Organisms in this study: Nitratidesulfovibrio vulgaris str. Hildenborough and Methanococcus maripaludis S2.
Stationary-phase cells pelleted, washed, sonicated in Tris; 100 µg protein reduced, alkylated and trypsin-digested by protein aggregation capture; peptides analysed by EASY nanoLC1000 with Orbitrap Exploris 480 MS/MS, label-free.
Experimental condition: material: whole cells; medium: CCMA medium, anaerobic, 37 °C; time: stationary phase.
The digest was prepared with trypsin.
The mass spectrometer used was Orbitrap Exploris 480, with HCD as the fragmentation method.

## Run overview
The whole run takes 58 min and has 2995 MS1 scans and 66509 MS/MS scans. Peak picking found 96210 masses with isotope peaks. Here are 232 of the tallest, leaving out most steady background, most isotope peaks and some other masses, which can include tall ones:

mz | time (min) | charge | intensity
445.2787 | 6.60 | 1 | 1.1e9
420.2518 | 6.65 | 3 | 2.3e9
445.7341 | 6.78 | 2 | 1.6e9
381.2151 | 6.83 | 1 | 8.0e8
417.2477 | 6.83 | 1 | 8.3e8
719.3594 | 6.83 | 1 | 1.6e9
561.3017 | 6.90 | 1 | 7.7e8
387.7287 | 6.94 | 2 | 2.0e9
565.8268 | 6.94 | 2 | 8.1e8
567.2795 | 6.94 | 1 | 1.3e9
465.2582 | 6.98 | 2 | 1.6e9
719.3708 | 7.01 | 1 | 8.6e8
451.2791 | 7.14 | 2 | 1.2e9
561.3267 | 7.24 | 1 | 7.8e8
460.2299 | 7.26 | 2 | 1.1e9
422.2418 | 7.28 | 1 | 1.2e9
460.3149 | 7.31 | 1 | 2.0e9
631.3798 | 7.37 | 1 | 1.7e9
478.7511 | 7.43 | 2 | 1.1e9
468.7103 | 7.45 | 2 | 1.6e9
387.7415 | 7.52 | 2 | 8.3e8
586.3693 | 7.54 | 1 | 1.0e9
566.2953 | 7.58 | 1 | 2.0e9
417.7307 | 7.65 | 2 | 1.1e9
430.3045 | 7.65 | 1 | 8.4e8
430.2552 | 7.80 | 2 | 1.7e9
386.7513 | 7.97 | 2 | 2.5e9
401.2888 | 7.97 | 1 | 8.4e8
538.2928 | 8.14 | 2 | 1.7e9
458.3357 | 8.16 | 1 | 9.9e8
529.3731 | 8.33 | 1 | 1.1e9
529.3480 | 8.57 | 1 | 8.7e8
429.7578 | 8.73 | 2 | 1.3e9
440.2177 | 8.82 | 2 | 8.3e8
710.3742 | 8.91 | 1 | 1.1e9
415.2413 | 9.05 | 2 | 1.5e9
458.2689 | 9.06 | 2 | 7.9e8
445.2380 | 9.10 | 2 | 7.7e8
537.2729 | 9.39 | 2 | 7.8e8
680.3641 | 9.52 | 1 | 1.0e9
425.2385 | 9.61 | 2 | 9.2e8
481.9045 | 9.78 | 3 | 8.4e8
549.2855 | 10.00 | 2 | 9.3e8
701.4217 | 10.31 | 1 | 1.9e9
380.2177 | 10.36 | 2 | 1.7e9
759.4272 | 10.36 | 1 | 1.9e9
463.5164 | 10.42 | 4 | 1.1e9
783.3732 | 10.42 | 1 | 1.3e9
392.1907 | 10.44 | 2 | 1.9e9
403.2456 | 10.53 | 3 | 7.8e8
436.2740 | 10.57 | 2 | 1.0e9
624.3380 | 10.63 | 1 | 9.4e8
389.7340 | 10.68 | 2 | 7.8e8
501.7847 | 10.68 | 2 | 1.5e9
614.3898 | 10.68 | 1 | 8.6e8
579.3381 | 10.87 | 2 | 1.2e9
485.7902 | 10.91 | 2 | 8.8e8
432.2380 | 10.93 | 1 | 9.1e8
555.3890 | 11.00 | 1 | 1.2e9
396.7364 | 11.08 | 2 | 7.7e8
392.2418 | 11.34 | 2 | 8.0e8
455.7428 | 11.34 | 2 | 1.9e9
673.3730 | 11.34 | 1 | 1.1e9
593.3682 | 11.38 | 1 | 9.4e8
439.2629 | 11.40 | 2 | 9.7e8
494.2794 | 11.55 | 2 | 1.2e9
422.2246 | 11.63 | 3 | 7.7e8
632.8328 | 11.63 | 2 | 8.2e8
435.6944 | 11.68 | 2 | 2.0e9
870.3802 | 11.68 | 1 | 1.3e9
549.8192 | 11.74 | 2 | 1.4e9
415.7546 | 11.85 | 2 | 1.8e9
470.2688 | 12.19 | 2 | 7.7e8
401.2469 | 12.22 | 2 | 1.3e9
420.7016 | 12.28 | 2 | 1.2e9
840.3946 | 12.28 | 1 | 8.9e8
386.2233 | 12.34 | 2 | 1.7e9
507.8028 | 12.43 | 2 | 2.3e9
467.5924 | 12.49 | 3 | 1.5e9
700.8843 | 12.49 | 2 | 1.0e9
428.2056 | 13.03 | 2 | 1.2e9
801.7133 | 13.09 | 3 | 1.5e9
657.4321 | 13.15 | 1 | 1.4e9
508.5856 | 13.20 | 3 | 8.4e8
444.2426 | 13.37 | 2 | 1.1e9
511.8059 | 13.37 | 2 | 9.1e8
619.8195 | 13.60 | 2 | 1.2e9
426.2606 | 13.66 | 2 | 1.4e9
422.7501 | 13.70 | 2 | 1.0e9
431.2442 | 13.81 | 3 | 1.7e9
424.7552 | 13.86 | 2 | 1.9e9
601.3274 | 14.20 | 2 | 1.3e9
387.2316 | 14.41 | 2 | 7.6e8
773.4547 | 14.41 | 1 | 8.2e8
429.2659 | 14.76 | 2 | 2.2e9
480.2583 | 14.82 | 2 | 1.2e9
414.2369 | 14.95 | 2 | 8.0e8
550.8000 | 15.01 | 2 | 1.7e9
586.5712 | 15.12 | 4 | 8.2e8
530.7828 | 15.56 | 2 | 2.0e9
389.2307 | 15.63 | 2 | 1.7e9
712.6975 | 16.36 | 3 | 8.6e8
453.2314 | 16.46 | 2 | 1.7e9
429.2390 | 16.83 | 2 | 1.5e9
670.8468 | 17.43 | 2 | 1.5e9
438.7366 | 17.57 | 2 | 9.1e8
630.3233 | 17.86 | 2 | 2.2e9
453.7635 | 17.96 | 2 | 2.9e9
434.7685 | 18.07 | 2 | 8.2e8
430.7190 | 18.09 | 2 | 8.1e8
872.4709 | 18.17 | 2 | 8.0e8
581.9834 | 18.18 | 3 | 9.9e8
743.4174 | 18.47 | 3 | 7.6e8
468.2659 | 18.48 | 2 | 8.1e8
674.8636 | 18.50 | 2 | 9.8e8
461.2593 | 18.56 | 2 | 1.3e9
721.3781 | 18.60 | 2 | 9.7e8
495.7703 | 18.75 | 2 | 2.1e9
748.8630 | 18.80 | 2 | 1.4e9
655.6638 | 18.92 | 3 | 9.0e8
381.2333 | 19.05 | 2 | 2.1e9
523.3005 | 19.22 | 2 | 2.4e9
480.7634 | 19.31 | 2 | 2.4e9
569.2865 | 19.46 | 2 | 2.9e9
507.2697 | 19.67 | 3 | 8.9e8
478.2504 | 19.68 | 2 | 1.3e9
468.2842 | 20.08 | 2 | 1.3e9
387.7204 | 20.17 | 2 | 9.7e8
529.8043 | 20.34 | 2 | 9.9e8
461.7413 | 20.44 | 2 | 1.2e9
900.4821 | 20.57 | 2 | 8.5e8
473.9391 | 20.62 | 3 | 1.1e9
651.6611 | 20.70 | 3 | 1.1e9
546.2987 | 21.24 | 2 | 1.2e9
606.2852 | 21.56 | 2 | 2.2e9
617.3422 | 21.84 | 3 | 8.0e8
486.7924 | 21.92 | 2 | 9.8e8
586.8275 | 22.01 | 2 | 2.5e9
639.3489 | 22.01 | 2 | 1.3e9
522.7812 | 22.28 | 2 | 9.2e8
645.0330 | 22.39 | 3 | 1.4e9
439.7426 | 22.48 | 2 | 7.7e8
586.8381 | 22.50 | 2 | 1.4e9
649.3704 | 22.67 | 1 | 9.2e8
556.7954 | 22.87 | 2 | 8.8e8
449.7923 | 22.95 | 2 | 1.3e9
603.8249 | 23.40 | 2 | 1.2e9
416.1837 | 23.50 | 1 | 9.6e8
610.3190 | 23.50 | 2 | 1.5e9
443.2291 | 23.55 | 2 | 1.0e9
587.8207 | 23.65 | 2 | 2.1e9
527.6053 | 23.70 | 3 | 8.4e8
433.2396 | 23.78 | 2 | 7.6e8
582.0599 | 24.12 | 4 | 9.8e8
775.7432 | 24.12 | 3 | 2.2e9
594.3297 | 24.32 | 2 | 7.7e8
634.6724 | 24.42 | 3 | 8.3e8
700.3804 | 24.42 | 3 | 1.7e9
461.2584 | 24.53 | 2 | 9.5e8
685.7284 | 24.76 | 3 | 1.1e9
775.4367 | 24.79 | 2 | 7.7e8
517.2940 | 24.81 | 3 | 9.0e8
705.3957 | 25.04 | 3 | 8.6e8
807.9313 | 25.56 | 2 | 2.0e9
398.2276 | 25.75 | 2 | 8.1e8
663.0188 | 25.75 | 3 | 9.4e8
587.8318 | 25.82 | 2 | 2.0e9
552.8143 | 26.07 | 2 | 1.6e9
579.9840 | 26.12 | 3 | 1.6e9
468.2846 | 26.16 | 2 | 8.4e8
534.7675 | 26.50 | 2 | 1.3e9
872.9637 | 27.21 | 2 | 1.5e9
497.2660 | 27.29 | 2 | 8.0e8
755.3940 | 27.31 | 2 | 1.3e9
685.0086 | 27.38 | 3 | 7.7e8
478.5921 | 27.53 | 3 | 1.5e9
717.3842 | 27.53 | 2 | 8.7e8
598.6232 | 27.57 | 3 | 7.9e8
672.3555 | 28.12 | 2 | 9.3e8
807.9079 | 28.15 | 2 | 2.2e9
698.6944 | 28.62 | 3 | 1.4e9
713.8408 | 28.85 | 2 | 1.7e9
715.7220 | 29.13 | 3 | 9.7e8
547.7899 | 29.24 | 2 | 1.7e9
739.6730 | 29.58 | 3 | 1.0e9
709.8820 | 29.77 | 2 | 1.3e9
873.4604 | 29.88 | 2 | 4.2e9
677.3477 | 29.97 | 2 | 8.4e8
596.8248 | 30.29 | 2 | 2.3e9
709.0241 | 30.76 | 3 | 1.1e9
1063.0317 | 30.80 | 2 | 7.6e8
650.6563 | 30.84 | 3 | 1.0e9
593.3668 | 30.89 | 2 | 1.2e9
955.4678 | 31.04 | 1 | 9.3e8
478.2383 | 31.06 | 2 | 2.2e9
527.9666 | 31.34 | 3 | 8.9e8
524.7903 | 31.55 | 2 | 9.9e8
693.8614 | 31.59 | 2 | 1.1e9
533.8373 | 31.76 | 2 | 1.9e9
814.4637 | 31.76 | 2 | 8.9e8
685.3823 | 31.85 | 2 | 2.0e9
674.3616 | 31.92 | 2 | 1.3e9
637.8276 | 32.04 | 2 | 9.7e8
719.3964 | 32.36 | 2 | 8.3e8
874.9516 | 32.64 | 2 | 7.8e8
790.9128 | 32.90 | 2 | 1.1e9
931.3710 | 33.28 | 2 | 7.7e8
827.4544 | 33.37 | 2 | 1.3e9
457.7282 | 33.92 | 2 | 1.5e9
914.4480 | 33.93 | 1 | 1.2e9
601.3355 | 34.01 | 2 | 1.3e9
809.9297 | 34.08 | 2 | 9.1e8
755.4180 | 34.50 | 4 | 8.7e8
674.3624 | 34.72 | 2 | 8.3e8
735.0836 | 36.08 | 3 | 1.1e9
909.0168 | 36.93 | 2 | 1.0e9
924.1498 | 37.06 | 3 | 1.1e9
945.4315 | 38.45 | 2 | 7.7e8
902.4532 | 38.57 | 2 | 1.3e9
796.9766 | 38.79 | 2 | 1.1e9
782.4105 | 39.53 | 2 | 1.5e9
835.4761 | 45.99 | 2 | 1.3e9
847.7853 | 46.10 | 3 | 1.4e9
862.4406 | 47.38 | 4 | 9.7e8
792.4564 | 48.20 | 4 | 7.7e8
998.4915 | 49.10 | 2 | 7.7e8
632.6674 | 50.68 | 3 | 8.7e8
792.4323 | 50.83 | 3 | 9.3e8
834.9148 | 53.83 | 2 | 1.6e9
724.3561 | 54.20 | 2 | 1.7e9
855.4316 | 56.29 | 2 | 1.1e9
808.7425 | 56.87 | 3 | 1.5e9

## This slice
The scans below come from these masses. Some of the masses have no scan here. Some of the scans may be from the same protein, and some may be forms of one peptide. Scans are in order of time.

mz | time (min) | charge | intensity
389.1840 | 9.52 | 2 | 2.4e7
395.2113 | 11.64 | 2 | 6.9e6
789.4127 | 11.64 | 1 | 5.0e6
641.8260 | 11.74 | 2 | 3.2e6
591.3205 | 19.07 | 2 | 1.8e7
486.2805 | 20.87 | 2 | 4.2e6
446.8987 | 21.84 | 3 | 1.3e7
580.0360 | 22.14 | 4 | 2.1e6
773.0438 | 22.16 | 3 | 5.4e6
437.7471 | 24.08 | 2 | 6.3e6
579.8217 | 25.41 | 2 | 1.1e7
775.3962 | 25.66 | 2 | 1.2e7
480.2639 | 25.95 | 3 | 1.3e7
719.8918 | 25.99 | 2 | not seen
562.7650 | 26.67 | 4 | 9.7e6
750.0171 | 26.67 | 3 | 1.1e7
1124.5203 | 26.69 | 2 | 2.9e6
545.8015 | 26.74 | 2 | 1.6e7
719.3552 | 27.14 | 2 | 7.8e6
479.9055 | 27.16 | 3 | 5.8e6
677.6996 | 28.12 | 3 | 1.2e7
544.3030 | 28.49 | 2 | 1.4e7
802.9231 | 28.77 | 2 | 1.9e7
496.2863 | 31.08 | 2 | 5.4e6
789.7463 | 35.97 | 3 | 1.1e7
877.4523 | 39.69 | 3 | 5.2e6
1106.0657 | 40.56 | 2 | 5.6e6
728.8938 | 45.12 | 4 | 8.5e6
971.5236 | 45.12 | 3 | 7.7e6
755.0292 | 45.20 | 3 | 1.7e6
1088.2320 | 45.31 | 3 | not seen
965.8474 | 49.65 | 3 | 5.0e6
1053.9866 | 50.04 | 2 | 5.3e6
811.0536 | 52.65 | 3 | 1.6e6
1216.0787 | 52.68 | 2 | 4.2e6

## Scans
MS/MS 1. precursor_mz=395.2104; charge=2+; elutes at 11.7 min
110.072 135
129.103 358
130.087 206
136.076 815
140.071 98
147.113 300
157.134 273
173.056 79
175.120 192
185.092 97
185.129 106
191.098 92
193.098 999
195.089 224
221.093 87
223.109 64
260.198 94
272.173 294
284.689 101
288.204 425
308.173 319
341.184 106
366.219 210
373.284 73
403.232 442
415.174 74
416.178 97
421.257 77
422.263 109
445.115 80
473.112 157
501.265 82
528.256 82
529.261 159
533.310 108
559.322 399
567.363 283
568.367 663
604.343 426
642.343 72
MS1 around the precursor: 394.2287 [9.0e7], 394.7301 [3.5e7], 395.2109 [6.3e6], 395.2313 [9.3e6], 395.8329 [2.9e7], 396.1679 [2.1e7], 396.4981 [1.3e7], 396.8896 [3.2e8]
Identified fragments: 175.120 = y1 | 288.204 = y2 | 403.232 = y3 | 559.322 = y5
Potential peptides: {"ETGVDIR": "98%"}
Source protein: Lipoprotein, putative (DVU_0609, Q72EG9, Nitratidesulfovibrio vulgaris)

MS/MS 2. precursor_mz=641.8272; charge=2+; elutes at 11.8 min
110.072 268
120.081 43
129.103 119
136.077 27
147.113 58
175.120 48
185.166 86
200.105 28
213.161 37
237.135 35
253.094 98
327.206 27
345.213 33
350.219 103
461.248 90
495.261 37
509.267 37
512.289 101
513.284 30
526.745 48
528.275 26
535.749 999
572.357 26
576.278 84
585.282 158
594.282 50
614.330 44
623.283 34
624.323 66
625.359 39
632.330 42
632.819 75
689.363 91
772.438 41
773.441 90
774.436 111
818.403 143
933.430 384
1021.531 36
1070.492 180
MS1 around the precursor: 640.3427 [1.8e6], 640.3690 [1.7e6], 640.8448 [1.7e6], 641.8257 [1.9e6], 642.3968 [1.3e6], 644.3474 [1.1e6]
Identified fragments: 175.120 = y1 | 461.248 = y5 | 576.278 = y6 | 689.363 = y7 | 818.403 = y8 | 933.430 = y9 | 1070.492 = y10 | 535.749 = y10^2 | 585.282 = y11^2 | 213.161 = b2 | 350.219 = b3 | 526.745 = y10-18^2 | 185.166 = a2 | 632.819 = parent-18^2 | 200.105 = int AAG | 237.135 = int VH | 253.094 = int HD | 110.072 = imm. H
Potential peptides: {"IVHDELDAAGSR": "99%"}
Source protein: Uncharacterized protein (DVU_0306, Q72FA8, Nitratidesulfovibrio vulgaris)

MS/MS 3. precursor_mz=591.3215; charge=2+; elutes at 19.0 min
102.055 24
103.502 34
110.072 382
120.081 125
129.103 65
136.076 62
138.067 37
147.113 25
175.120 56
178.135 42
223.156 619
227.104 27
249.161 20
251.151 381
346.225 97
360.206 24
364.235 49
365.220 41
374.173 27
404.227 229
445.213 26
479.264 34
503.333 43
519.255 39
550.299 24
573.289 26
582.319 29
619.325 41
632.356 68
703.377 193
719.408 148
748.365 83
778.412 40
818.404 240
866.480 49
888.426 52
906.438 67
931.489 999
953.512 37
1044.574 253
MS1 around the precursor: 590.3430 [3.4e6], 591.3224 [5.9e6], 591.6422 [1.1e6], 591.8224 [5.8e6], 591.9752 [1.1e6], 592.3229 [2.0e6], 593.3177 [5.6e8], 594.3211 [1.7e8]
Identified fragments: 175.120 = y1 | 404.227 = y4 | 519.255 = y5 | 703.377 = y7 | 818.404 = y8 | 931.489 = y9 | 1044.574 = y10 | 251.151 = b2 | 364.235 = b3 | 479.264 = b4 | 550.299 = b5 | 778.412 = b7 | 346.225 = b3-18 | 223.156 = a2 | 582.319 = parent-18^2 | 110.072 = imm. H
Potential peptides: {"HIIDALDAGTR": "99%"}
Source protein: Lipoprotein, putative (DVU_0609, Q72EG9, Nitratidesulfovibrio vulgaris)

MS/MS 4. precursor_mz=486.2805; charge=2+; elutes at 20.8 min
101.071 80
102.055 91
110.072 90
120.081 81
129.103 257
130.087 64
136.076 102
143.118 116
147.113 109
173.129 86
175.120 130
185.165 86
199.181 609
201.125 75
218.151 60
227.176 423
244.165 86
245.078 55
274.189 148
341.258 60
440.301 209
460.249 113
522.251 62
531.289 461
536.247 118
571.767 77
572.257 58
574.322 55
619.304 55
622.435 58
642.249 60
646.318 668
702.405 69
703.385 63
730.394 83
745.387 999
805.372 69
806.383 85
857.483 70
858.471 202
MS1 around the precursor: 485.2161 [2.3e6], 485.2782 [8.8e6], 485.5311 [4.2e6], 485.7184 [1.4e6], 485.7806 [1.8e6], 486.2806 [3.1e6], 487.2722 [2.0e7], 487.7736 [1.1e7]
Identified fragments: 175.120 = y1 | 274.189 = y2 | 460.249 = y4 | 531.289 = y5 | 646.318 = y6 | 745.387 = y7 | 858.471 = y8 | 227.176 = b2 | 199.181 = a2 | 102.055 = imm. E
Potential peptides: {"LLVDAGEVR": "99%"}
Source protein: Uncharacterized protein (DVU_0306, Q72FA8, Nitratidesulfovibrio vulgaris)

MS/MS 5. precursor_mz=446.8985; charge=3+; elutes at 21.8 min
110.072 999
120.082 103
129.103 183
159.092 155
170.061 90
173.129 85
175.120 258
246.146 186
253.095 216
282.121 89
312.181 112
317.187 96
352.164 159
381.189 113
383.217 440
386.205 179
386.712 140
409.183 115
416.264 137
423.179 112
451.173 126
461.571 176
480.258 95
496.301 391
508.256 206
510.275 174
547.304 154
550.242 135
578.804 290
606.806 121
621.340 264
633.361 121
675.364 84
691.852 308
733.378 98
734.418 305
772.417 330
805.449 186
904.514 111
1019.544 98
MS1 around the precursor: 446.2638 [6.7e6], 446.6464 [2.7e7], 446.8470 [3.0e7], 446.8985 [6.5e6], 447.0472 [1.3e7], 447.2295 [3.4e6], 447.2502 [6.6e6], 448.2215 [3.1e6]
Identified fragments: 175.120 = y1 | 416.264 = y3 | 547.304 = y4 | 675.364 = y5 | 772.417 = y6 | 386.712 = y6^2 | 282.121 = int GSH | 381.189 = int GSHV | 110.072 = imm. H | 159.092 = imm. W
Potential peptides: {"WGSHVPQMLQR": "99%"}
Source protein: Lipoprotein, putative (DVU_0609, Q72EG9, Nitratidesulfovibrio vulgaris)
Likely also present: LGVDHVILPEHDVATHLAHR, 5+, precursor 446.65. Ions: 312.181 = y2 | 383.217 = y3 | 496.301 = y4 | 621.340 = b6 | 633.361 = y5 | 734.418 = b7 | 805.449 = y7 | 904.514 = y8 | 1019.544 = y9

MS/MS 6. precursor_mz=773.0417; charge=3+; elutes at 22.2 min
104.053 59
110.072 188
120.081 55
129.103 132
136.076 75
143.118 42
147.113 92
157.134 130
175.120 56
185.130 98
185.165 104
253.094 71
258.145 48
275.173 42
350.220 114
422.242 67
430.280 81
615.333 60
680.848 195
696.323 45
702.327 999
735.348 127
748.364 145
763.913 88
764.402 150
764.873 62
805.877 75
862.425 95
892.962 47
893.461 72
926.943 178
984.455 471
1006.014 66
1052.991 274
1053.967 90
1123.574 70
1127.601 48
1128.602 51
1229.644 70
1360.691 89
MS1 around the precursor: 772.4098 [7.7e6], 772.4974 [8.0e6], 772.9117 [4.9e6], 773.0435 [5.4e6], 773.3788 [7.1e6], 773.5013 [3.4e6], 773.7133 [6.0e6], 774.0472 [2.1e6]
Relative to scan 2, the neutral mass is about 1034.46 Da heavier. The peaks in common include scan 2's b3 and y1. Moved by the same mass, divided by the ion's charge: scan 2's y10^2 to 1052.991 (y19^2 here).
Identified fragments: 175.120 = y1 | 430.280 = y4 | 748.364 = y14^2 | 805.877 = y15^2 | 862.425 = y16^2 | 926.943 = y17^2 | 984.455 = y18^2 | 1052.991 = y19^2 | 702.327 = y19^3 | 735.348 = y20^3 | 350.220 = b3 | 185.165 = a2 | 110.072 = imm. H | 136.076 = imm. Y
Potential peptides: {"IVHDELDAAGSRESYEDALAR": "90%"}
Source protein: Uncharacterized protein (DVU_0306, Q72FA8, Nitratidesulfovibrio vulgaris)

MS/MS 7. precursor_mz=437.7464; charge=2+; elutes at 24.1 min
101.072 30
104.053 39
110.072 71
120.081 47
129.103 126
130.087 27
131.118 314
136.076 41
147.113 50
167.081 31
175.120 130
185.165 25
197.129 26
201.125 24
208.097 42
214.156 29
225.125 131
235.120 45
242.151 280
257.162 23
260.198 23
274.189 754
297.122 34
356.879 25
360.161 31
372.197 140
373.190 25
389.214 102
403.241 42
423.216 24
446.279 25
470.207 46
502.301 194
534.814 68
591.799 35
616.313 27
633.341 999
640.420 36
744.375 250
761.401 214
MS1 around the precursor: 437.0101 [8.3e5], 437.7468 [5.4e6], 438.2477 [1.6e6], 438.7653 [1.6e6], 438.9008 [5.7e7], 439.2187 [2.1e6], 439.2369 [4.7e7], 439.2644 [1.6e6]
Identified fragments: 175.120 = y1 | 274.189 = y2 | 389.214 = y3 | 502.301 = y4 | 633.341 = y5 | 761.401 = y6 | 242.151 = b2 | 373.190 = b3 | 257.162 = y2-17 | 616.313 = y5-17 | 744.375 = y6-17 | 372.197 = y6-18^2 | 225.125 = b2-17 | 214.156 = a2 | 360.161 = int MLD | 101.072 = imm. Q | 104.053 = imm. M
Potential peptides: {"LQMLDVR": "99%"}
Source protein: Lipoprotein, putative (DVU_0609, Q72EG9, Nitratidesulfovibrio vulgaris)

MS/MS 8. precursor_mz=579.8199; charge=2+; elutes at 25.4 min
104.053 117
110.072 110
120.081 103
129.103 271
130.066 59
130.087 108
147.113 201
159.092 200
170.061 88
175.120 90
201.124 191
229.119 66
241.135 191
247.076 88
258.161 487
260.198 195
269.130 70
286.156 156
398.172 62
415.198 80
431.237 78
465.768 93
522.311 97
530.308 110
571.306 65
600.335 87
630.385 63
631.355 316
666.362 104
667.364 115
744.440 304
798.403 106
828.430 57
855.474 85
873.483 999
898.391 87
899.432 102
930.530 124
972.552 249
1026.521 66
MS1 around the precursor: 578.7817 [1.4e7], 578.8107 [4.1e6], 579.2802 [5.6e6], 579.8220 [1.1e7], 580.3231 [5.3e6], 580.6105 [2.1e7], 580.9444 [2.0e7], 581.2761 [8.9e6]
Identified fragments: 175.120 = y1 | 431.237 = y3 | 530.308 = y4 | 631.355 = y5 | 744.440 = y6 | 873.483 = y7 | 972.552 = y8 | 286.156 = b2 | 415.198 = b3 | 855.474 = y7-18 | 258.161 = a2 | 571.306 = parent-17^2 | 201.124 = int TV | 229.119 = int VE | 159.092 = imm. W
Potential peptides: {"WVELTVQQR": "99%"}
Source protein: Lipoprotein, putative (DVU_0609, Q72EG9, Nitratidesulfovibrio vulgaris)

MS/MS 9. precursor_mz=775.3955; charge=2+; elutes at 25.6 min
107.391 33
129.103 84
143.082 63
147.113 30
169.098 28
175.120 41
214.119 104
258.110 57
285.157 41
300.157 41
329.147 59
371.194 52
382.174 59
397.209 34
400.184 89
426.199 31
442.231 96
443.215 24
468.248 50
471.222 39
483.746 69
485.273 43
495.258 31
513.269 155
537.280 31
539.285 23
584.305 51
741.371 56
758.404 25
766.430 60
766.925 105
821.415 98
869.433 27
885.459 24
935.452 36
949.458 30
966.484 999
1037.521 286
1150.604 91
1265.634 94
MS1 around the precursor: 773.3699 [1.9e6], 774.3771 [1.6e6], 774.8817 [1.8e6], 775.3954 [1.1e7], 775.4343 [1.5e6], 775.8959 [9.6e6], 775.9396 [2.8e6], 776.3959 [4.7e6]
Identified fragments: 175.120 = y1 | 537.280 = y4 | 741.371 = y6 | 869.433 = y7 | 966.484 = y8 | 483.746 = y8^2 | 1037.521 = y9 | 1150.604 = y10 | 1265.634 = y11 | 143.082 = b2 | 214.119 = b3 | 285.157 = b4 | 400.184 = b5 | 513.269 = b6 | 584.305 = b7 | 949.458 = y8-17 | 382.174 = b5-18 | 495.258 = b6-18 | 485.273 = a6 | 169.098 = int AP | 258.110 = int AAD | 300.157 = int ADL | 329.147 = int AAAD | 371.194 = int AADL | 397.209 = int DLAP
Potential peptides: {"AAAADLAPQGFAYQR": "99%"}
Source protein: Uncharacterized protein (DVU_0306, Q72FA8, Nitratidesulfovibrio vulgaris)

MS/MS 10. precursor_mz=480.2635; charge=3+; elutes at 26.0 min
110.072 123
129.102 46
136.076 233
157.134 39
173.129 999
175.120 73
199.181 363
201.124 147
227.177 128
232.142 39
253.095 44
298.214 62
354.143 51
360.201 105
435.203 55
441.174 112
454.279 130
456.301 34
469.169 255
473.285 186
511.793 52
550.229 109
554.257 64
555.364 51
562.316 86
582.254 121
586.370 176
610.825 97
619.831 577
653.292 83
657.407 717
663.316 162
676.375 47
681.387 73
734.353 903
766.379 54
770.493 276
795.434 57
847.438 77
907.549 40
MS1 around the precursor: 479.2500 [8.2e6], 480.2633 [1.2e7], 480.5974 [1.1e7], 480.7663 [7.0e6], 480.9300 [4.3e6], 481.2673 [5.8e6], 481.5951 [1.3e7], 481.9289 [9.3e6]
Identified fragments: 175.120 = y1 | 232.142 = y2 | 360.201 = y3 | 473.285 = y4 | 586.370 = y5 | 657.407 = y6 | 770.493 = y7 | 907.549 = y8 | 454.279 = y8^2 | 511.793 = y9^2 | 562.316 = y10^2 | 619.831 = y11^2 | 676.375 = y12^2 | 201.124 = b2 | 610.825 = y11-18^2 | 173.129 = a2 | 253.095 = int DH | 354.143 = int TDH | 469.169 = int DTDH | 110.072 = imm. H
Potential peptides: {"SLDTDHIAILQGR": "99%"}
Source protein: Lipoprotein, putative (DVU_0609, Q72EG9, Nitratidesulfovibrio vulgaris)
Likely also present: LIAIDEMR, 2+, precursor 480.77. Ions: 227.177 = b2 | 298.214 = b3 | 435.203 = y3 | 550.229 = y4 | 663.316 = y5 | 734.353 = y6 | 847.438 = y7

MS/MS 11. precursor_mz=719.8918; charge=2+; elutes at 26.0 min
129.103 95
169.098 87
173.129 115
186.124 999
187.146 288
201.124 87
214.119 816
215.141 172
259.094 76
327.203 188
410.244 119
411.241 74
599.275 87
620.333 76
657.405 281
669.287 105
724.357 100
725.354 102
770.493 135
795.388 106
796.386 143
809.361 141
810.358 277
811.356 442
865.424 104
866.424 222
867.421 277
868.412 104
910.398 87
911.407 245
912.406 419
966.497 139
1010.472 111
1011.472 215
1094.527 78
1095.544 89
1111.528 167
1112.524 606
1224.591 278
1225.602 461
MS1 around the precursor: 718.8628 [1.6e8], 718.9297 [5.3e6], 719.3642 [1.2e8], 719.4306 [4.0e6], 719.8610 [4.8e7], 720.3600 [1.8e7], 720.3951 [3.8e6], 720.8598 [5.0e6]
The same neutral mass as scan 10, at another charge and at about the same time. Recurring here: that scan's b2, y6 and y7.
Identified fragments: 657.405 = y6 | 770.493 = y7 | 201.124 = b2 | 669.287 = b6 | 966.497 = b9 | 173.129 = a2
Potential peptides: {"SLDTDHIAILQGR": "90%"}
Source protein: Lipoprotein, putative (DVU_0609, Q72EG9, Nitratidesulfovibrio vulgaris)

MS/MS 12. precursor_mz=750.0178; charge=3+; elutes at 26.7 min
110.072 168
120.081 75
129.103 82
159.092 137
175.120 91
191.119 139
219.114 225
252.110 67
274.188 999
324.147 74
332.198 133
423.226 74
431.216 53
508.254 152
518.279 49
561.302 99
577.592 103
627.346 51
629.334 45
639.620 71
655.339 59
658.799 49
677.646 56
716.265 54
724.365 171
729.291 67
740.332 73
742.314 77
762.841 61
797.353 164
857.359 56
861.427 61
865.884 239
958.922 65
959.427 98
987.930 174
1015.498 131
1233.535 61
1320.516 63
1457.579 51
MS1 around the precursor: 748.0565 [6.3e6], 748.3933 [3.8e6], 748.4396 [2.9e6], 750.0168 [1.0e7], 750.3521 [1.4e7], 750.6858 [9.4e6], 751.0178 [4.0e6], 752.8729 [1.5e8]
Identified fragments: 175.120 = y1 | 274.188 = y2 | 561.302 = y5 | 724.365 = y6 | 861.427 = y7 | 431.216 = y7^2 | 1015.498 = y9 | 508.254 = y9^2 | 658.799 = y12^2 | 740.332 = y13^2 | 797.353 = y14^2 | 865.884 = y15^2 | 958.922 = y16^2 | 639.620 = y16^3 | 219.114 = b2 | 332.198 = b3 | 518.279 = b4 | 655.339 = b5 | 1233.535 = b10 | 762.841 = b13^2 | 987.930 = b17^2 | 191.119 = a2 | 627.346 = a5 | 252.110 = int HN | 324.147 = int WH | 110.072 = imm. H | 120.081 = imm. F | 159.092 = imm. W | 959.427 = y16^2 M+1
Potential peptides: {"AFLWHNYGEDGPHYTADVR": "99%"}
Source protein: BioF2-like acetyltransferase domain-containing protein (DVU_2898, Q727F7, Nitratidesulfovibrio vulgaris)

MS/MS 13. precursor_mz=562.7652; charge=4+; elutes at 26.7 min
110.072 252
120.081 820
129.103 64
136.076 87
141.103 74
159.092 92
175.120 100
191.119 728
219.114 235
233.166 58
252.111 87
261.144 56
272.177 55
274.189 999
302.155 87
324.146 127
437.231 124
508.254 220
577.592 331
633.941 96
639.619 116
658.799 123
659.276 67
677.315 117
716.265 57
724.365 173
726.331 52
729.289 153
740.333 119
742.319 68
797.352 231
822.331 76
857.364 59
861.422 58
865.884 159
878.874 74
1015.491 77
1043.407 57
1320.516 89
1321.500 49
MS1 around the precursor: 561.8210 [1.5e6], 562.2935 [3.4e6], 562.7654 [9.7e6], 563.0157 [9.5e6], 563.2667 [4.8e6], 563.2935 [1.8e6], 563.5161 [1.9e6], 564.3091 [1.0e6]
The same neutral mass as scan 12, in a different charge state and at about the same time. Recurring here: that scan's y7, y9, y9^2, y12^2, y13^2, y14^2, y15^2 and y16^3.
Identified fragments: 175.120 = y1 | 274.189 = y2 | 724.365 = y6 | 861.422 = y7 | 1015.491 = y9 | 508.254 = y9^2 | 658.799 = y12^2 | 740.333 = y13^2 | 797.352 = y14^2 | 865.884 = y15^2 | 577.592 = y15^3 | 639.619 = y16^3 | 677.315 = y17^3 | 726.331 = y18^3 | 219.114 = b2 | 857.364 = y15-17^2 | 191.119 = a2 | 252.111 = int HN | 324.146 = int WH | 437.231 = int LWH | 110.072 = imm. H | 120.081 = imm. F | 136.076 = imm. Y | 159.092 = imm. W
Potential peptides: {"AFLWHNYGEDGPHYTADVR": "99%"}
Source protein: BioF2-like acetyltransferase domain-containing protein (DVU_2898, Q727F7, Nitratidesulfovibrio vulgaris)

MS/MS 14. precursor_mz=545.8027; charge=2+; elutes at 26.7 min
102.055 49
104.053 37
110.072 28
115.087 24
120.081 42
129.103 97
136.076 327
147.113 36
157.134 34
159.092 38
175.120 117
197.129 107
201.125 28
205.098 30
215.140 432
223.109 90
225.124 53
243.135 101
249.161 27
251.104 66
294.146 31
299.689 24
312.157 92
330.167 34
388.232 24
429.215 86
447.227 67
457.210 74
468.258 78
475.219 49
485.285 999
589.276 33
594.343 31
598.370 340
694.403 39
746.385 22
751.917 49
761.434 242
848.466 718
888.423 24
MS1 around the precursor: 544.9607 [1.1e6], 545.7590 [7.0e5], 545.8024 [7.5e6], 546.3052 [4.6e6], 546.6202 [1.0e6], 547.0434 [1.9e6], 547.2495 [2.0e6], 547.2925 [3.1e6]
Identified fragments: 175.120 = y1 | 388.232 = y3 | 485.285 = y4 | 598.370 = y5 | 299.689 = y5^2 | 761.434 = y6 | 848.466 = y7 | 243.135 = b2 | 330.167 = b3 | 468.258 = y4-17 | 225.124 = b2-18 | 312.157 = b3-18 | 475.219 = b4-18 | 102.055 = a1 | 215.140 = a2 | 201.125 = int LS | 223.109 = int SY-28 | 251.104 = int SY | 136.076 = imm. Y
Potential peptides: {"ELSYLPNVR": "99%"}
Source protein: Lipoprotein, putative (DVU_0609, Q72EG9, Nitratidesulfovibrio vulgaris)

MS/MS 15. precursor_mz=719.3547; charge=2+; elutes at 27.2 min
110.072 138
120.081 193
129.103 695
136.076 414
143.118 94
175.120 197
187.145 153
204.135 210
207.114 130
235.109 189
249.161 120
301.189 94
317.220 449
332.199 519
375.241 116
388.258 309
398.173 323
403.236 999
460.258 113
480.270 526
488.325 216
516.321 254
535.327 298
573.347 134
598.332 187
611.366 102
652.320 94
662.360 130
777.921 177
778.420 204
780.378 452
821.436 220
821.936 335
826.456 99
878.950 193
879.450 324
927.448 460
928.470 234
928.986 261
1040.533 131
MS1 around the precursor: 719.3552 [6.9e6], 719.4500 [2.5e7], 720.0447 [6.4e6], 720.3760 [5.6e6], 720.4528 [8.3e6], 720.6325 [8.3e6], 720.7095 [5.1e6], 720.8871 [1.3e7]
Identified fragments: 175.120 = y1 | 480.270 = y4 | 652.320 = y6 | 780.378 = y8 | 927.448 = y9 | 1040.533 = y10 | 235.109 = b2 | 398.173 = b3 | 207.114 = a2 | 110.072 = imm. H | 120.081 = imm. F | 136.076 = imm. Y
Potential peptides: {"AYYLFGAGDPAHR": "99%"}
Source protein: BioF2-like acetyltransferase domain-containing protein (DVU_2898, Q727F7, Nitratidesulfovibrio vulgaris)

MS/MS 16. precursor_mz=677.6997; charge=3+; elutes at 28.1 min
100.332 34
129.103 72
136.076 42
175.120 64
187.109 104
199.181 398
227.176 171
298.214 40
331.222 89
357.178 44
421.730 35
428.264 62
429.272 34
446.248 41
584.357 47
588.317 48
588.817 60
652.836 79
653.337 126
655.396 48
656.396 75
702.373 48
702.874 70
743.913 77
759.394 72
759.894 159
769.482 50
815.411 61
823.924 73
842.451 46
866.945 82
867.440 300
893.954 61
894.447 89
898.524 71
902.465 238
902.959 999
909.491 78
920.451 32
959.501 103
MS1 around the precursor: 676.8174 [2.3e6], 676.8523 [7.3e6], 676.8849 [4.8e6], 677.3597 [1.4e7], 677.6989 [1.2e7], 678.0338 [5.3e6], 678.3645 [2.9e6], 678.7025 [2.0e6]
Identified fragments: 175.120 = y1 | 331.222 = y2 | 446.248 = y3 | 842.451 = y7 | 421.730 = y7^2 | 588.317 = y10^2 | 652.836 = y11^2 | 702.373 = y12^2 | 759.394 = y13^2 | 866.945 = y15^2 | 902.465 = y16^2 | 227.176 = b2 | 298.214 = b3 | 199.181 = a2 | 136.076 = imm. Y | 588.817 = y10^2 M+1 | 653.337 = y11^2 M+1 | 702.874 = y12^2 M+1 | 759.894 = y13^2 M+1 | 867.440 = y15^2 M+1 | 902.959 = y16^2 M+1
Potential peptides: {"IIASQNVEAYVPLADDRR picked at isotope +1": "55%", "IIASQN[+0.9840]VEAYVPLADDRR": "30%", "IIASQ[+0.9840]NVEAYVPLADDRR": "15%"}
Deamidation and a 13C precursor both add about 1 Da.
Source protein: Lipoprotein, putative (DVU_0609, Q72EG9, Nitratidesulfovibrio vulgaris)

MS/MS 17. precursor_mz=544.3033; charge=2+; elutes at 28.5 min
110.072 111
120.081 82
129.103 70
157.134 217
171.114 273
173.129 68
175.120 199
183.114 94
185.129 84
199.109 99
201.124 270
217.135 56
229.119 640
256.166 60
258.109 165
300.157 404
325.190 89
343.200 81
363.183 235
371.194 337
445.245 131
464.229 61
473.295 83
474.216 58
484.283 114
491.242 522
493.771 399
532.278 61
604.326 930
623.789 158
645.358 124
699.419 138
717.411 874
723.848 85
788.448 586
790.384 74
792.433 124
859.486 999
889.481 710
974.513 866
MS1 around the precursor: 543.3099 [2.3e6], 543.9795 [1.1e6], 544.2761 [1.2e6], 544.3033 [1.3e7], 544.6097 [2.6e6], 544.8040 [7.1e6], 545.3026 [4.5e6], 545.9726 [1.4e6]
Identified fragments: 175.120 = y1 | 363.183 = y3 | 491.242 = y4 | 604.326 = y5 | 717.411 = y6 | 788.448 = y7 | 859.486 = y8 | 974.513 = y9 | 229.119 = b2 | 300.157 = b3 | 371.194 = b4 | 484.283 = b5 | 474.216 = y4-17 | 201.124 = a2 | 343.200 = a4 | 157.134 = int AL-28 | 185.129 = int AL | 256.166 = int AAL | 258.109 = int DAA
Potential peptides: {"IDAALLQGMR": "99%"}
Source protein: Uncharacterized protein (DVU_0306, Q72FA8, Nitratidesulfovibrio vulgaris)

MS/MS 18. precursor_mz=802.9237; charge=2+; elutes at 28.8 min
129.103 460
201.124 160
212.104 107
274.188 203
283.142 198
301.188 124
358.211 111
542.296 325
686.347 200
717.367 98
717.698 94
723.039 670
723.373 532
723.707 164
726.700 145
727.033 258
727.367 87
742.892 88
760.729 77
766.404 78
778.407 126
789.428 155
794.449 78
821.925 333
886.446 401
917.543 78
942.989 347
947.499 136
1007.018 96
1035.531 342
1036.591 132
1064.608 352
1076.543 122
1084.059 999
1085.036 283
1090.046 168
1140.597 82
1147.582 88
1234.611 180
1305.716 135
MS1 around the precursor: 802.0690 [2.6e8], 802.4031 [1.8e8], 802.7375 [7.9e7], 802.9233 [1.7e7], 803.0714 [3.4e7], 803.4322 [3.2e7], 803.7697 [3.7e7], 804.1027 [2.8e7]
Identified fragments: 274.188 = y2 | 789.428 = y7 | 947.499 = y9 | 1076.543 = y10 | 1147.582 = y11 | 1234.611 = y12 | 727.367 = b8-18
Potential peptides: {"IGTVSAESAGVFPDVR": "90%"}
Source protein: Lipoprotein, putative (DVU_0609, Q72EG9, Nitratidesulfovibrio vulgaris)

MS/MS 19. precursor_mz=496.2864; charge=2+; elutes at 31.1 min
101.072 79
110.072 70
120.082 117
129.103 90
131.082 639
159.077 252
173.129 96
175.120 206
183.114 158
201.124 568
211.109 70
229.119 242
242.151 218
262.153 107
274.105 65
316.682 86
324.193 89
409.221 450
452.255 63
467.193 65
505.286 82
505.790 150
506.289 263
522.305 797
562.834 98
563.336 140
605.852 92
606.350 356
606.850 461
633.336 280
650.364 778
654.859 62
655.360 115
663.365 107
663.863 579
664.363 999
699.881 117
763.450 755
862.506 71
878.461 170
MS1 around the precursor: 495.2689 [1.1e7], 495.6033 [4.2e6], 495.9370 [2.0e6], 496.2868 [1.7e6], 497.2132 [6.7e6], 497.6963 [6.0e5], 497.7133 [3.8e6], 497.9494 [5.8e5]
Identified fragments: 175.120 = y1 | 262.153 = y2 | 409.221 = y3 | 522.305 = y4 | 650.364 = y5 | 763.450 = y6 | 229.119 = b2 | 633.336 = y5-17 | 316.682 = y5-18^2 | 211.109 = b2-18 | 324.193 = b3-18 | 452.255 = b4-18 | 201.124 = a2 | 242.151 = int LQ | 101.072 = imm. Q | 120.082 = imm. F
Potential peptides: {"EVLQLFSR": "99%"}
Source protein: Uncharacterized protein (DVU_0306, Q72FA8, Nitratidesulfovibrio vulgaris)

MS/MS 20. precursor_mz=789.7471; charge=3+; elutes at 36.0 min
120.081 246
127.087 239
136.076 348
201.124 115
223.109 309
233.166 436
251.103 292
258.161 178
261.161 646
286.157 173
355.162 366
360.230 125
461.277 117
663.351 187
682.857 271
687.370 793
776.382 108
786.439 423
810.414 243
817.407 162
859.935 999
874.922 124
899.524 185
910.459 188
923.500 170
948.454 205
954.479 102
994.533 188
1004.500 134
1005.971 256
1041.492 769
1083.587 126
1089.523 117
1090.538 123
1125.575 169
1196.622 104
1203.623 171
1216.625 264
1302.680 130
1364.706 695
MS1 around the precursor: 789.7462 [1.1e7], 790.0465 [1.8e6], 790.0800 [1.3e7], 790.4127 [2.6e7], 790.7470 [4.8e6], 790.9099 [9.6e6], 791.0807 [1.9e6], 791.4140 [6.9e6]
Identified fragments: 663.351 = y6 | 810.414 = y7 | 923.500 = y8 | 994.533 = y9 | 1125.575 = y10 | 1196.622 = y11 | 1364.706 = y13 | 682.857 = y13^2 | 859.935 = y17^2 | 910.459 = y18^2 | 1004.500 = y20^2 | 261.161 = b2 | 360.230 = b3 | 461.277 = b4 | 233.166 = a2 | 201.124 = int VT | 355.162 = int PAGE | 120.081 = imm. F
Potential peptides: {"LFVTSTPAGEPAAMALFGTDSKR": "99%"}
Source protein: BioF2-like acetyltransferase domain-containing protein (DVU_2898, Q727F7, Nitratidesulfovibrio vulgaris)

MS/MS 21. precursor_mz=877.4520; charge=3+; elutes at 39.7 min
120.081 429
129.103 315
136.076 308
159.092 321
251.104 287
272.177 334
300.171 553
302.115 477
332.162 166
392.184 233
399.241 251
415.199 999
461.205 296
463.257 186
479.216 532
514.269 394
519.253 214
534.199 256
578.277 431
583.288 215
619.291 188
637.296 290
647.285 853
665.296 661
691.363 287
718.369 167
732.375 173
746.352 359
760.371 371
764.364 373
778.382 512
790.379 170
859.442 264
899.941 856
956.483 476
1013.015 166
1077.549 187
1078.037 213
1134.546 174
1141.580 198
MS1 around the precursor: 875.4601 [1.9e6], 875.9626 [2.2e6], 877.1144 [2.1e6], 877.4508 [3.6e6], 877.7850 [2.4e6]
Identified fragments: 519.253 = y5 | 790.379 = y8 | 1134.546 = y11 | 899.941 = y16^2 | 956.483 = y17^2 | 1013.015 = y18^2 | 1077.549 = y19^2 | 1141.580 = y21^2 | 718.369 = b7 | 120.081 = imm. F | 136.076 = imm. Y
Potential peptides: {"LSFGAEILPYYQLTKDGVDGESRA picked at isotope +1": "90%"}
Source protein: BioF2-like acetyltransferase domain-containing protein (DVU_2898, Q727F7, Nitratidesulfovibrio vulgaris)

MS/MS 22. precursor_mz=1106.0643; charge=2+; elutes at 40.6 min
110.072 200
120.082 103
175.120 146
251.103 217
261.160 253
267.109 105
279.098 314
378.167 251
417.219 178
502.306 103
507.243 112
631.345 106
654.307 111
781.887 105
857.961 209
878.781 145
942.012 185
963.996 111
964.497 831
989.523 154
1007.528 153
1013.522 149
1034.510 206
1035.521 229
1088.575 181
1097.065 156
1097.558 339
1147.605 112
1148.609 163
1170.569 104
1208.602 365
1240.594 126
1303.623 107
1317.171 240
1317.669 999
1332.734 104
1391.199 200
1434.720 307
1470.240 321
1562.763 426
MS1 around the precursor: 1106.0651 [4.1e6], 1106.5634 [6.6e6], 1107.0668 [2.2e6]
Relative to scan 20, the neutral mass is about 156.11 Da lighter. Shared peaks include that scan's b2. Shifted by that mass, divided by the ion's charge: scan 20's y6 to 507.243 (y5 here), y7 to 654.307 (y6 here), y13 to 1208.602 (y12 here), y17^2 to 781.887 (y16^2 here).
Identified fragments: 507.243 = y5 | 654.307 = y6 | 1208.602 = y12 | 1562.763 = y16 | 781.887 = y16^2 | 261.160 = b2 | 631.345 = b6-18 | 1097.065 = parent-18^2 | 1097.558 = parent-17^2 | 120.082 = imm. F
Potential peptides: {"LFVTSTPAGEPAAMALFGTDSK": "60%"}
Source protein: BioF2-like acetyltransferase domain-containing protein (DVU_2898, Q727F7, Nitratidesulfovibrio vulgaris), if the peptide is right

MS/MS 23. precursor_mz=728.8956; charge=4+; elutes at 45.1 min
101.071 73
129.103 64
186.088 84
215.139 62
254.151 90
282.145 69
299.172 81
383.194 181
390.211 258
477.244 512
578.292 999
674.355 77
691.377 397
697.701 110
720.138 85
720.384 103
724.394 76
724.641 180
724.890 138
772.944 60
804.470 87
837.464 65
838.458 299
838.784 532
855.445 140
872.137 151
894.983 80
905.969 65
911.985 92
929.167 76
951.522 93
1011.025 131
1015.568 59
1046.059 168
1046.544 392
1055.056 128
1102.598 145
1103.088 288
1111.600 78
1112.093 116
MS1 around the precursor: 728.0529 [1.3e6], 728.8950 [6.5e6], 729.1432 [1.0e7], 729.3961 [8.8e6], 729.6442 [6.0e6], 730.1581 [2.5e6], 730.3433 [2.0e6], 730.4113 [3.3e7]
Identified fragments: 390.211 = y4 | 477.244 = y5 | 578.292 = y6 | 691.377 = y7 | 804.470 = y8 | 772.944 = y15^2 | 837.464 = y16^2 | 894.983 = y17^2 | 951.522 = y18^2 | 1015.568 = y19^2 | 838.458 = y23^3 | 872.137 = y24^3 | 186.088 = b2 | 299.172 = b3 | 1055.056 = b19^2 | 1111.600 = b20^2 | 674.355 = y7-17 | 282.145 = b3-17 | 383.194 = b4-17 | 1011.025 = b18-17^2 | 1046.544 = b19-17^2 | 1102.598 = b20-18^2 | 1103.088 = b20-17^2 | 101.071 = a1 | 724.394 = parent-18^4 | 724.641 = parent-17^4 | 215.139 = int IT | 724.890 = parent-17^4 M+1 | 1112.093 = b20^2 M+1
Potential peptides: {"QGITPEQEKLDELRDLTAALLTSGTGR": "99%"}
Source protein: BioF2-like acetyltransferase domain-containing protein (DVU_2898, Q727F7, Nitratidesulfovibrio vulgaris)

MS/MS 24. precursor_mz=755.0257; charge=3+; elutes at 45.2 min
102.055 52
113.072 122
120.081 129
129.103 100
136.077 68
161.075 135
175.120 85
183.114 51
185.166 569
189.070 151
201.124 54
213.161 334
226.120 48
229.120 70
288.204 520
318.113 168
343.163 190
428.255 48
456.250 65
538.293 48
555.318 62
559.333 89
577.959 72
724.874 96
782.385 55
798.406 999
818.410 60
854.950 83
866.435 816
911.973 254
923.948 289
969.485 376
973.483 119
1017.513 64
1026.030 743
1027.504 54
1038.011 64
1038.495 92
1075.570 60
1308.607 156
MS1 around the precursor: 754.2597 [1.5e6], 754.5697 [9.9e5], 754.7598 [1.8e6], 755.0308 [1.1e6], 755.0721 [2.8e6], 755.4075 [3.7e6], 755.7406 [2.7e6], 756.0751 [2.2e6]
Identified fragments: 175.120 = y1 | 724.874 = y13^2 | 782.385 = y14^2 | 866.435 = y16^2 | 923.948 = y17^2 | 973.483 = y18^2 | 1038.011 = y19^2 | 189.070 = b2 | 318.113 = b3 | 161.075 = a2 | 102.055 = imm. E
Potential peptides: {"GMEVDPADETMAGLLAEAMRR": "90%"}
Source protein: Uncharacterized protein (DVU_0306, Q72FA8, Nitratidesulfovibrio vulgaris)

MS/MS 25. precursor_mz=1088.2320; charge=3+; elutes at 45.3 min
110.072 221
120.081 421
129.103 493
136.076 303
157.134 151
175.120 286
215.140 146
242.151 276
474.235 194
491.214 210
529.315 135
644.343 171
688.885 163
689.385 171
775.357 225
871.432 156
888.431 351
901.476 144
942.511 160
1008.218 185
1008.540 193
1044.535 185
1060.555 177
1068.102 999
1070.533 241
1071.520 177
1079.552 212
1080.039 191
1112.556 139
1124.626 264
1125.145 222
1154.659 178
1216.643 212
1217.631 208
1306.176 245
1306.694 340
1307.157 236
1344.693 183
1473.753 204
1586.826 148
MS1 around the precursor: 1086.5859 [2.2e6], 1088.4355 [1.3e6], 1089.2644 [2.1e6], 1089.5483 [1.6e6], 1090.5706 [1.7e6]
Identified fragments: none
Potential peptides: no confident match

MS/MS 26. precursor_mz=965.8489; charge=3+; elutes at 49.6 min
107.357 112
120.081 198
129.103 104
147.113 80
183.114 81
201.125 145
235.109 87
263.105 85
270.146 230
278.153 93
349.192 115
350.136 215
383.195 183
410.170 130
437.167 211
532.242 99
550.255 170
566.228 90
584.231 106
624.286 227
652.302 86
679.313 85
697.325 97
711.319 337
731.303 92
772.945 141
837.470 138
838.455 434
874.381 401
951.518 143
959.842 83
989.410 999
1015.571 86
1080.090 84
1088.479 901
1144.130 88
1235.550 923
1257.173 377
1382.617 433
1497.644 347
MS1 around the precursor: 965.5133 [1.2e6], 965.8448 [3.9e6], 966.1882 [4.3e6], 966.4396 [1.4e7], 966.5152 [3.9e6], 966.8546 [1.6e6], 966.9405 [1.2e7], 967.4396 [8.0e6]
Compared with scan 23, the neutral mass is about 17.03 Da lighter. Recurring here: that scan's y15^2, y16^2, y18^2 and y19^2.
Identified fragments: 772.945 = y15^2 | 837.470 = y16^2 | 951.518 = y18^2 | 1015.571 = y19^2 | 1080.090 = y20^2 | 1144.130 = y21^2 | 1257.173 = y23^2 | 383.195 = b4 | 959.842 = parent-18^3
Potential peptides: {"[-17.0265]-QGITPEQEKLDELRDLTAALLTSGTGR": "90%"}
Source protein: BioF2-like acetyltransferase domain-containing protein (DVU_2898, Q727F7, Nitratidesulfovibrio vulgaris)
Likely also present: ISSFDFFVDYSGSMAMK, 2+, precursor 966.44. Ions: 147.113 = y1 | 201.125 = b2 | 278.153 = y2 | 349.192 = y3 | 550.255 = b5 | 624.286 = y6 | 697.325 = b6 | 711.319 = y7 | 874.381 = y8 | 989.410 = y9 | 1088.479 = y10 | 1235.550 = y11 | 1382.617 = y12 | 1497.644 = y13

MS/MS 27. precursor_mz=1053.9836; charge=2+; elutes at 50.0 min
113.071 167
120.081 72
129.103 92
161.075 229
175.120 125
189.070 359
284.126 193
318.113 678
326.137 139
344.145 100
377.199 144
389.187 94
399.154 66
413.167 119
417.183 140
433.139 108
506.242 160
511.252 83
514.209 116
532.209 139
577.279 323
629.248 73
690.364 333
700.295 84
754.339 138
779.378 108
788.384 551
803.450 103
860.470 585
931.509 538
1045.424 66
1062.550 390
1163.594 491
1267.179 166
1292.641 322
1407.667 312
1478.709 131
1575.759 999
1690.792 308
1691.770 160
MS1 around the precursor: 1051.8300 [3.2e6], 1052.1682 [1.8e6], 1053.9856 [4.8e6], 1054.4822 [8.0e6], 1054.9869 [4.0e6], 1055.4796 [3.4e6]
Relative to scan 24, the neutral mass is about 156.10 Da lighter. Recurring here: that scan's b2, b3 and y1. Shifted by that mass, divided by the ion's charge: that scan's y16^2 to 788.384 (y15^2 here).
Identified fragments: 175.120 = y1 | 377.199 = y3 | 506.242 = y4 | 577.279 = y5 | 690.364 = y6 | 803.450 = y7 | 860.470 = y8 | 931.509 = y9 | 1062.550 = y10 | 1163.594 = y11 | 1292.641 = y12 | 1407.667 = y13 | 1478.709 = y14 | 1575.759 = y15 | 788.384 = y15^2 | 1690.792 = y16 | 189.070 = b2 | 318.113 = b3 | 417.183 = b4 | 532.209 = b5 | 700.295 = b7 | 1045.424 = b10 | 779.378 = y15-18^2 | 161.075 = a2 | 389.187 = a4 | 284.126 = int DPA | 326.137 = int EVD-18 | 344.145 = int EVD | 399.154 = int DPAD | 413.167 = int PADE
Potential peptides: {"GMEVDPADETMAGLLAEAMR": "99%"}
Source protein: Uncharacterized protein (DVU_0306, Q72FA8, Nitratidesulfovibrio vulgaris)

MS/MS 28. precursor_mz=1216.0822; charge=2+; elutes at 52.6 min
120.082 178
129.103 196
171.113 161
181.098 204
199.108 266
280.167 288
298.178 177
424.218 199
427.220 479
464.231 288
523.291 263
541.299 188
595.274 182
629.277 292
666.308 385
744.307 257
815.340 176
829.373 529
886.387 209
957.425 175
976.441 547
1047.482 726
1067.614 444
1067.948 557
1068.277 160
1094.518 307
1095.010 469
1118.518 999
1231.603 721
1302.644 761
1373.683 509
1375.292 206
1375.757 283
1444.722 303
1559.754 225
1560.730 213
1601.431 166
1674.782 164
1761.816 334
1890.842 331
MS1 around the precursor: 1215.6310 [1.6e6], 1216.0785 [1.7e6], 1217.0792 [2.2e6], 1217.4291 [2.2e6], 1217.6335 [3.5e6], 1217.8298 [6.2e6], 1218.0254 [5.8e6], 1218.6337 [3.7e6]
Identified fragments: 464.231 = y4 | 595.274 = y5 | 666.308 = y6 | 829.373 = y7 | 976.441 = y8 | 1047.482 = y9 | 1118.518 = y10 | 1231.603 = y11 | 1302.644 = y12 | 1373.683 = y13 | 1444.722 = y14 | 1559.754 = y15 | 1674.782 = y16 | 1761.816 = y17 | 1890.842 = y18 | 1094.518 = y21^2 | 541.299 = b6 | 424.218 = b5-18 | 523.291 = b6-18 | 171.113 = int PT-28 | 181.098 = int PT-18 | 199.108 = int PT | 280.167 = int VPT-18 | 298.178 = int VPT | 427.220 = int PTVE | 629.277 = int PTVESD | 120.082 = imm. F
Potential peptides: {"SGVPTVESDDAAALAAFYAMTMGR": "99%"}
Source protein: BioF2-like acetyltransferase domain-containing protein (DVU_2898, Q727F7, Nitratidesulfovibrio vulgaris)

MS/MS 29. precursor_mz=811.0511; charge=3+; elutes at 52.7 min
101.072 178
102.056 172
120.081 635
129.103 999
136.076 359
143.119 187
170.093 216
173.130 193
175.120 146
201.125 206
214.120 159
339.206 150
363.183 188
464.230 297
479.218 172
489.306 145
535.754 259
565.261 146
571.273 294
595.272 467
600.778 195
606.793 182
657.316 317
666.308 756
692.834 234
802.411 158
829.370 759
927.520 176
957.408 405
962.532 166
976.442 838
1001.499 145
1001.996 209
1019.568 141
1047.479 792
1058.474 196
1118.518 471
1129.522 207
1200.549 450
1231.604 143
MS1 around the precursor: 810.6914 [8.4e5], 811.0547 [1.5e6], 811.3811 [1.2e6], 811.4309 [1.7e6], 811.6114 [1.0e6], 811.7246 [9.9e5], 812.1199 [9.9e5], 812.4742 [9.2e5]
Same neutral mass as scan 28, in a different charge state and at about the same time. The peaks in common include scan 28's y4, y5, y6, y7, y8, y9, y10 and y11.
Identified fragments: 175.120 = y1 | 363.183 = y3 | 464.230 = y4 | 595.272 = y5 | 666.308 = y6 | 829.370 = y7 | 976.442 = y8 | 1047.479 = y9 | 1118.518 = y10 | 1231.604 = y11 | 1058.474 = b11 | 1200.549 = b13 | 173.130 = int TV-28 | 201.125 = int TV | 214.120 = int AAA | 102.056 = imm. E | 120.081 = imm. F | 136.076 = imm. Y
Potential peptides: {"SGVPTVESDDAAALAAFYAMTMGR": "98%"}
Source protein: BioF2-like acetyltransferase domain-containing protein (DVU_2898, Q727F7, Nitratidesulfovibrio vulgaris)

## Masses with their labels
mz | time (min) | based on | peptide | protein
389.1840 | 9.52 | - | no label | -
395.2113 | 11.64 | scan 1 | ETGVDIR | Lipoprotein, putative (Q72EG9)
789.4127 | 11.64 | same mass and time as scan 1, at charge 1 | ETGVDIR | Lipoprotein, putative (Q72EG9)
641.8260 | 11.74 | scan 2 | IVHDELDAAGSR | Uncharacterized protein (Q72FA8)
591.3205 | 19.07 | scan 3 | HIIDALDAGTR | Lipoprotein, putative (Q72EG9)
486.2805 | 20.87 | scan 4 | LLVDAGEVR | Uncharacterized protein (Q72FA8)
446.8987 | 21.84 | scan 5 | WGSHVPQMLQR | Lipoprotein, putative (Q72EG9)
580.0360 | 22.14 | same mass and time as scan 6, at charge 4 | IVHDELDAAGSRESYEDALAR | Uncharacterized protein (Q72FA8)
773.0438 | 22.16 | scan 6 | IVHDELDAAGSRESYEDALAR | Uncharacterized protein (Q72FA8)
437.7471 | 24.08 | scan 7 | LQMLDVR | Lipoprotein, putative (Q72EG9)
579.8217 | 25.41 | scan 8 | WVELTVQQR | Lipoprotein, putative (Q72EG9)
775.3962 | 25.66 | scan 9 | AAAADLAPQGFAYQR | Uncharacterized protein (Q72FA8)
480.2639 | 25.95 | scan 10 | SLDTDHIAILQGR | Lipoprotein, putative (Q72EG9)
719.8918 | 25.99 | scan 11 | SLDTDHIAILQGR | Lipoprotein, putative (Q72EG9)
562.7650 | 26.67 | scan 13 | AFLWHNYGEDGPHYTADVR | BioF2-like acetyltransferase domain-containing protein (Q727F7)
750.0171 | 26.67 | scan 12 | AFLWHNYGEDGPHYTADVR | BioF2-like acetyltransferase domain-containing protein (Q727F7)
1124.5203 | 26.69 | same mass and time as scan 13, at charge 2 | AFLWHNYGEDGPHYTADVR | BioF2-like acetyltransferase domain-containing protein (Q727F7)
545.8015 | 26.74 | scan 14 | ELSYLPNVR | Lipoprotein, putative (Q72EG9)
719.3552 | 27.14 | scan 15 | AYYLFGAGDPAHR | BioF2-like acetyltransferase domain-containing protein (Q727F7)
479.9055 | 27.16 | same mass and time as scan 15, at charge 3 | AYYLFGAGDPAHR | BioF2-like acetyltransferase domain-containing protein (Q727F7)
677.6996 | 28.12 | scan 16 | IIASQNVEAYVPLADDRR picked at isotope +1 (uncertain) | Lipoprotein, putative (Q72EG9)
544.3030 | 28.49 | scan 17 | IDAALLQGMR | Uncharacterized protein (Q72FA8)
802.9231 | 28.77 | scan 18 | IGTVSAESAGVFPDVR | Lipoprotein, putative (Q72EG9)
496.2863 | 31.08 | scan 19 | EVLQLFSR | Uncharacterized protein (Q72FA8)
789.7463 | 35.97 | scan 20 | LFVTSTPAGEPAAMALFGTDSKR | BioF2-like acetyltransferase domain-containing protein (Q727F7)
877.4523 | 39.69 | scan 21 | LSFGAEILPYYQLTKDGVDGESRA picked at isotope +1 | BioF2-like acetyltransferase domain-containing protein (Q727F7)
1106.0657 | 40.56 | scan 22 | LFVTSTPAGEPAAMALFGTDSK (uncertain) | BioF2-like acetyltransferase domain-containing protein (Q727F7), if the peptide is right
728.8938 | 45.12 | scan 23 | QGITPEQEKLDELRDLTAALLTSGTGR | BioF2-like acetyltransferase domain-containing protein (Q727F7)
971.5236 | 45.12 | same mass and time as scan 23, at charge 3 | QGITPEQEKLDELRDLTAALLTSGTGR | BioF2-like acetyltransferase domain-containing protein (Q727F7)
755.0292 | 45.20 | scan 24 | GMEVDPADETMAGLLAEAMRR | Uncharacterized protein (Q72FA8)
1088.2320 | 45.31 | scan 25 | no label | -
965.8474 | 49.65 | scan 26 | [-17.0265]-QGITPEQEKLDELRDLTAALLTSGTGR | BioF2-like acetyltransferase domain-containing protein (Q727F7)
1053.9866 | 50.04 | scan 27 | GMEVDPADETMAGLLAEAMR | Uncharacterized protein (Q72FA8)
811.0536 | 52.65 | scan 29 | SGVPTVESDDAAALAAFYAMTMGR | BioF2-like acetyltransferase domain-containing protein (Q727F7)
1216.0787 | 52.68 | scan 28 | SGVPTVESDDAAALAAFYAMTMGR | BioF2-like acetyltransferase domain-containing protein (Q727F7)

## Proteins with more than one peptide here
- Scans 1, 3, 5, 7, 8, 10, 11, 14, 16 and 18: 9 peptides of Lipoprotein, putative (DVU_0609, Q72EG9, Nitratidesulfovibrio vulgaris). These scans cover residues 70-129, 145-151, 154-160, 164-181 and 202-210 of its 211 residues.
- Scans 2, 4, 6, 9, 17, 19, 24 and 27: 8 peptides of Uncharacterized protein (DVU_0306, Q72FA8, Nitratidesulfovibrio vulgaris). These scans cover residues 57-64, 70-84, 96-116, 120-129, 163-171 and 180-200 of its 205 residues.
- Scans 12, 13, 15, 20, 21, 23, 26, 28 and 29: 6 peptides of BioF2-like acetyltransferase domain-containing protein (DVU_2898, Q727F7, Nitratidesulfovibrio vulgaris). These scans cover residues 128-146, 185-271 and 310-333 of its 333 residues. Scan 22 may belong here too.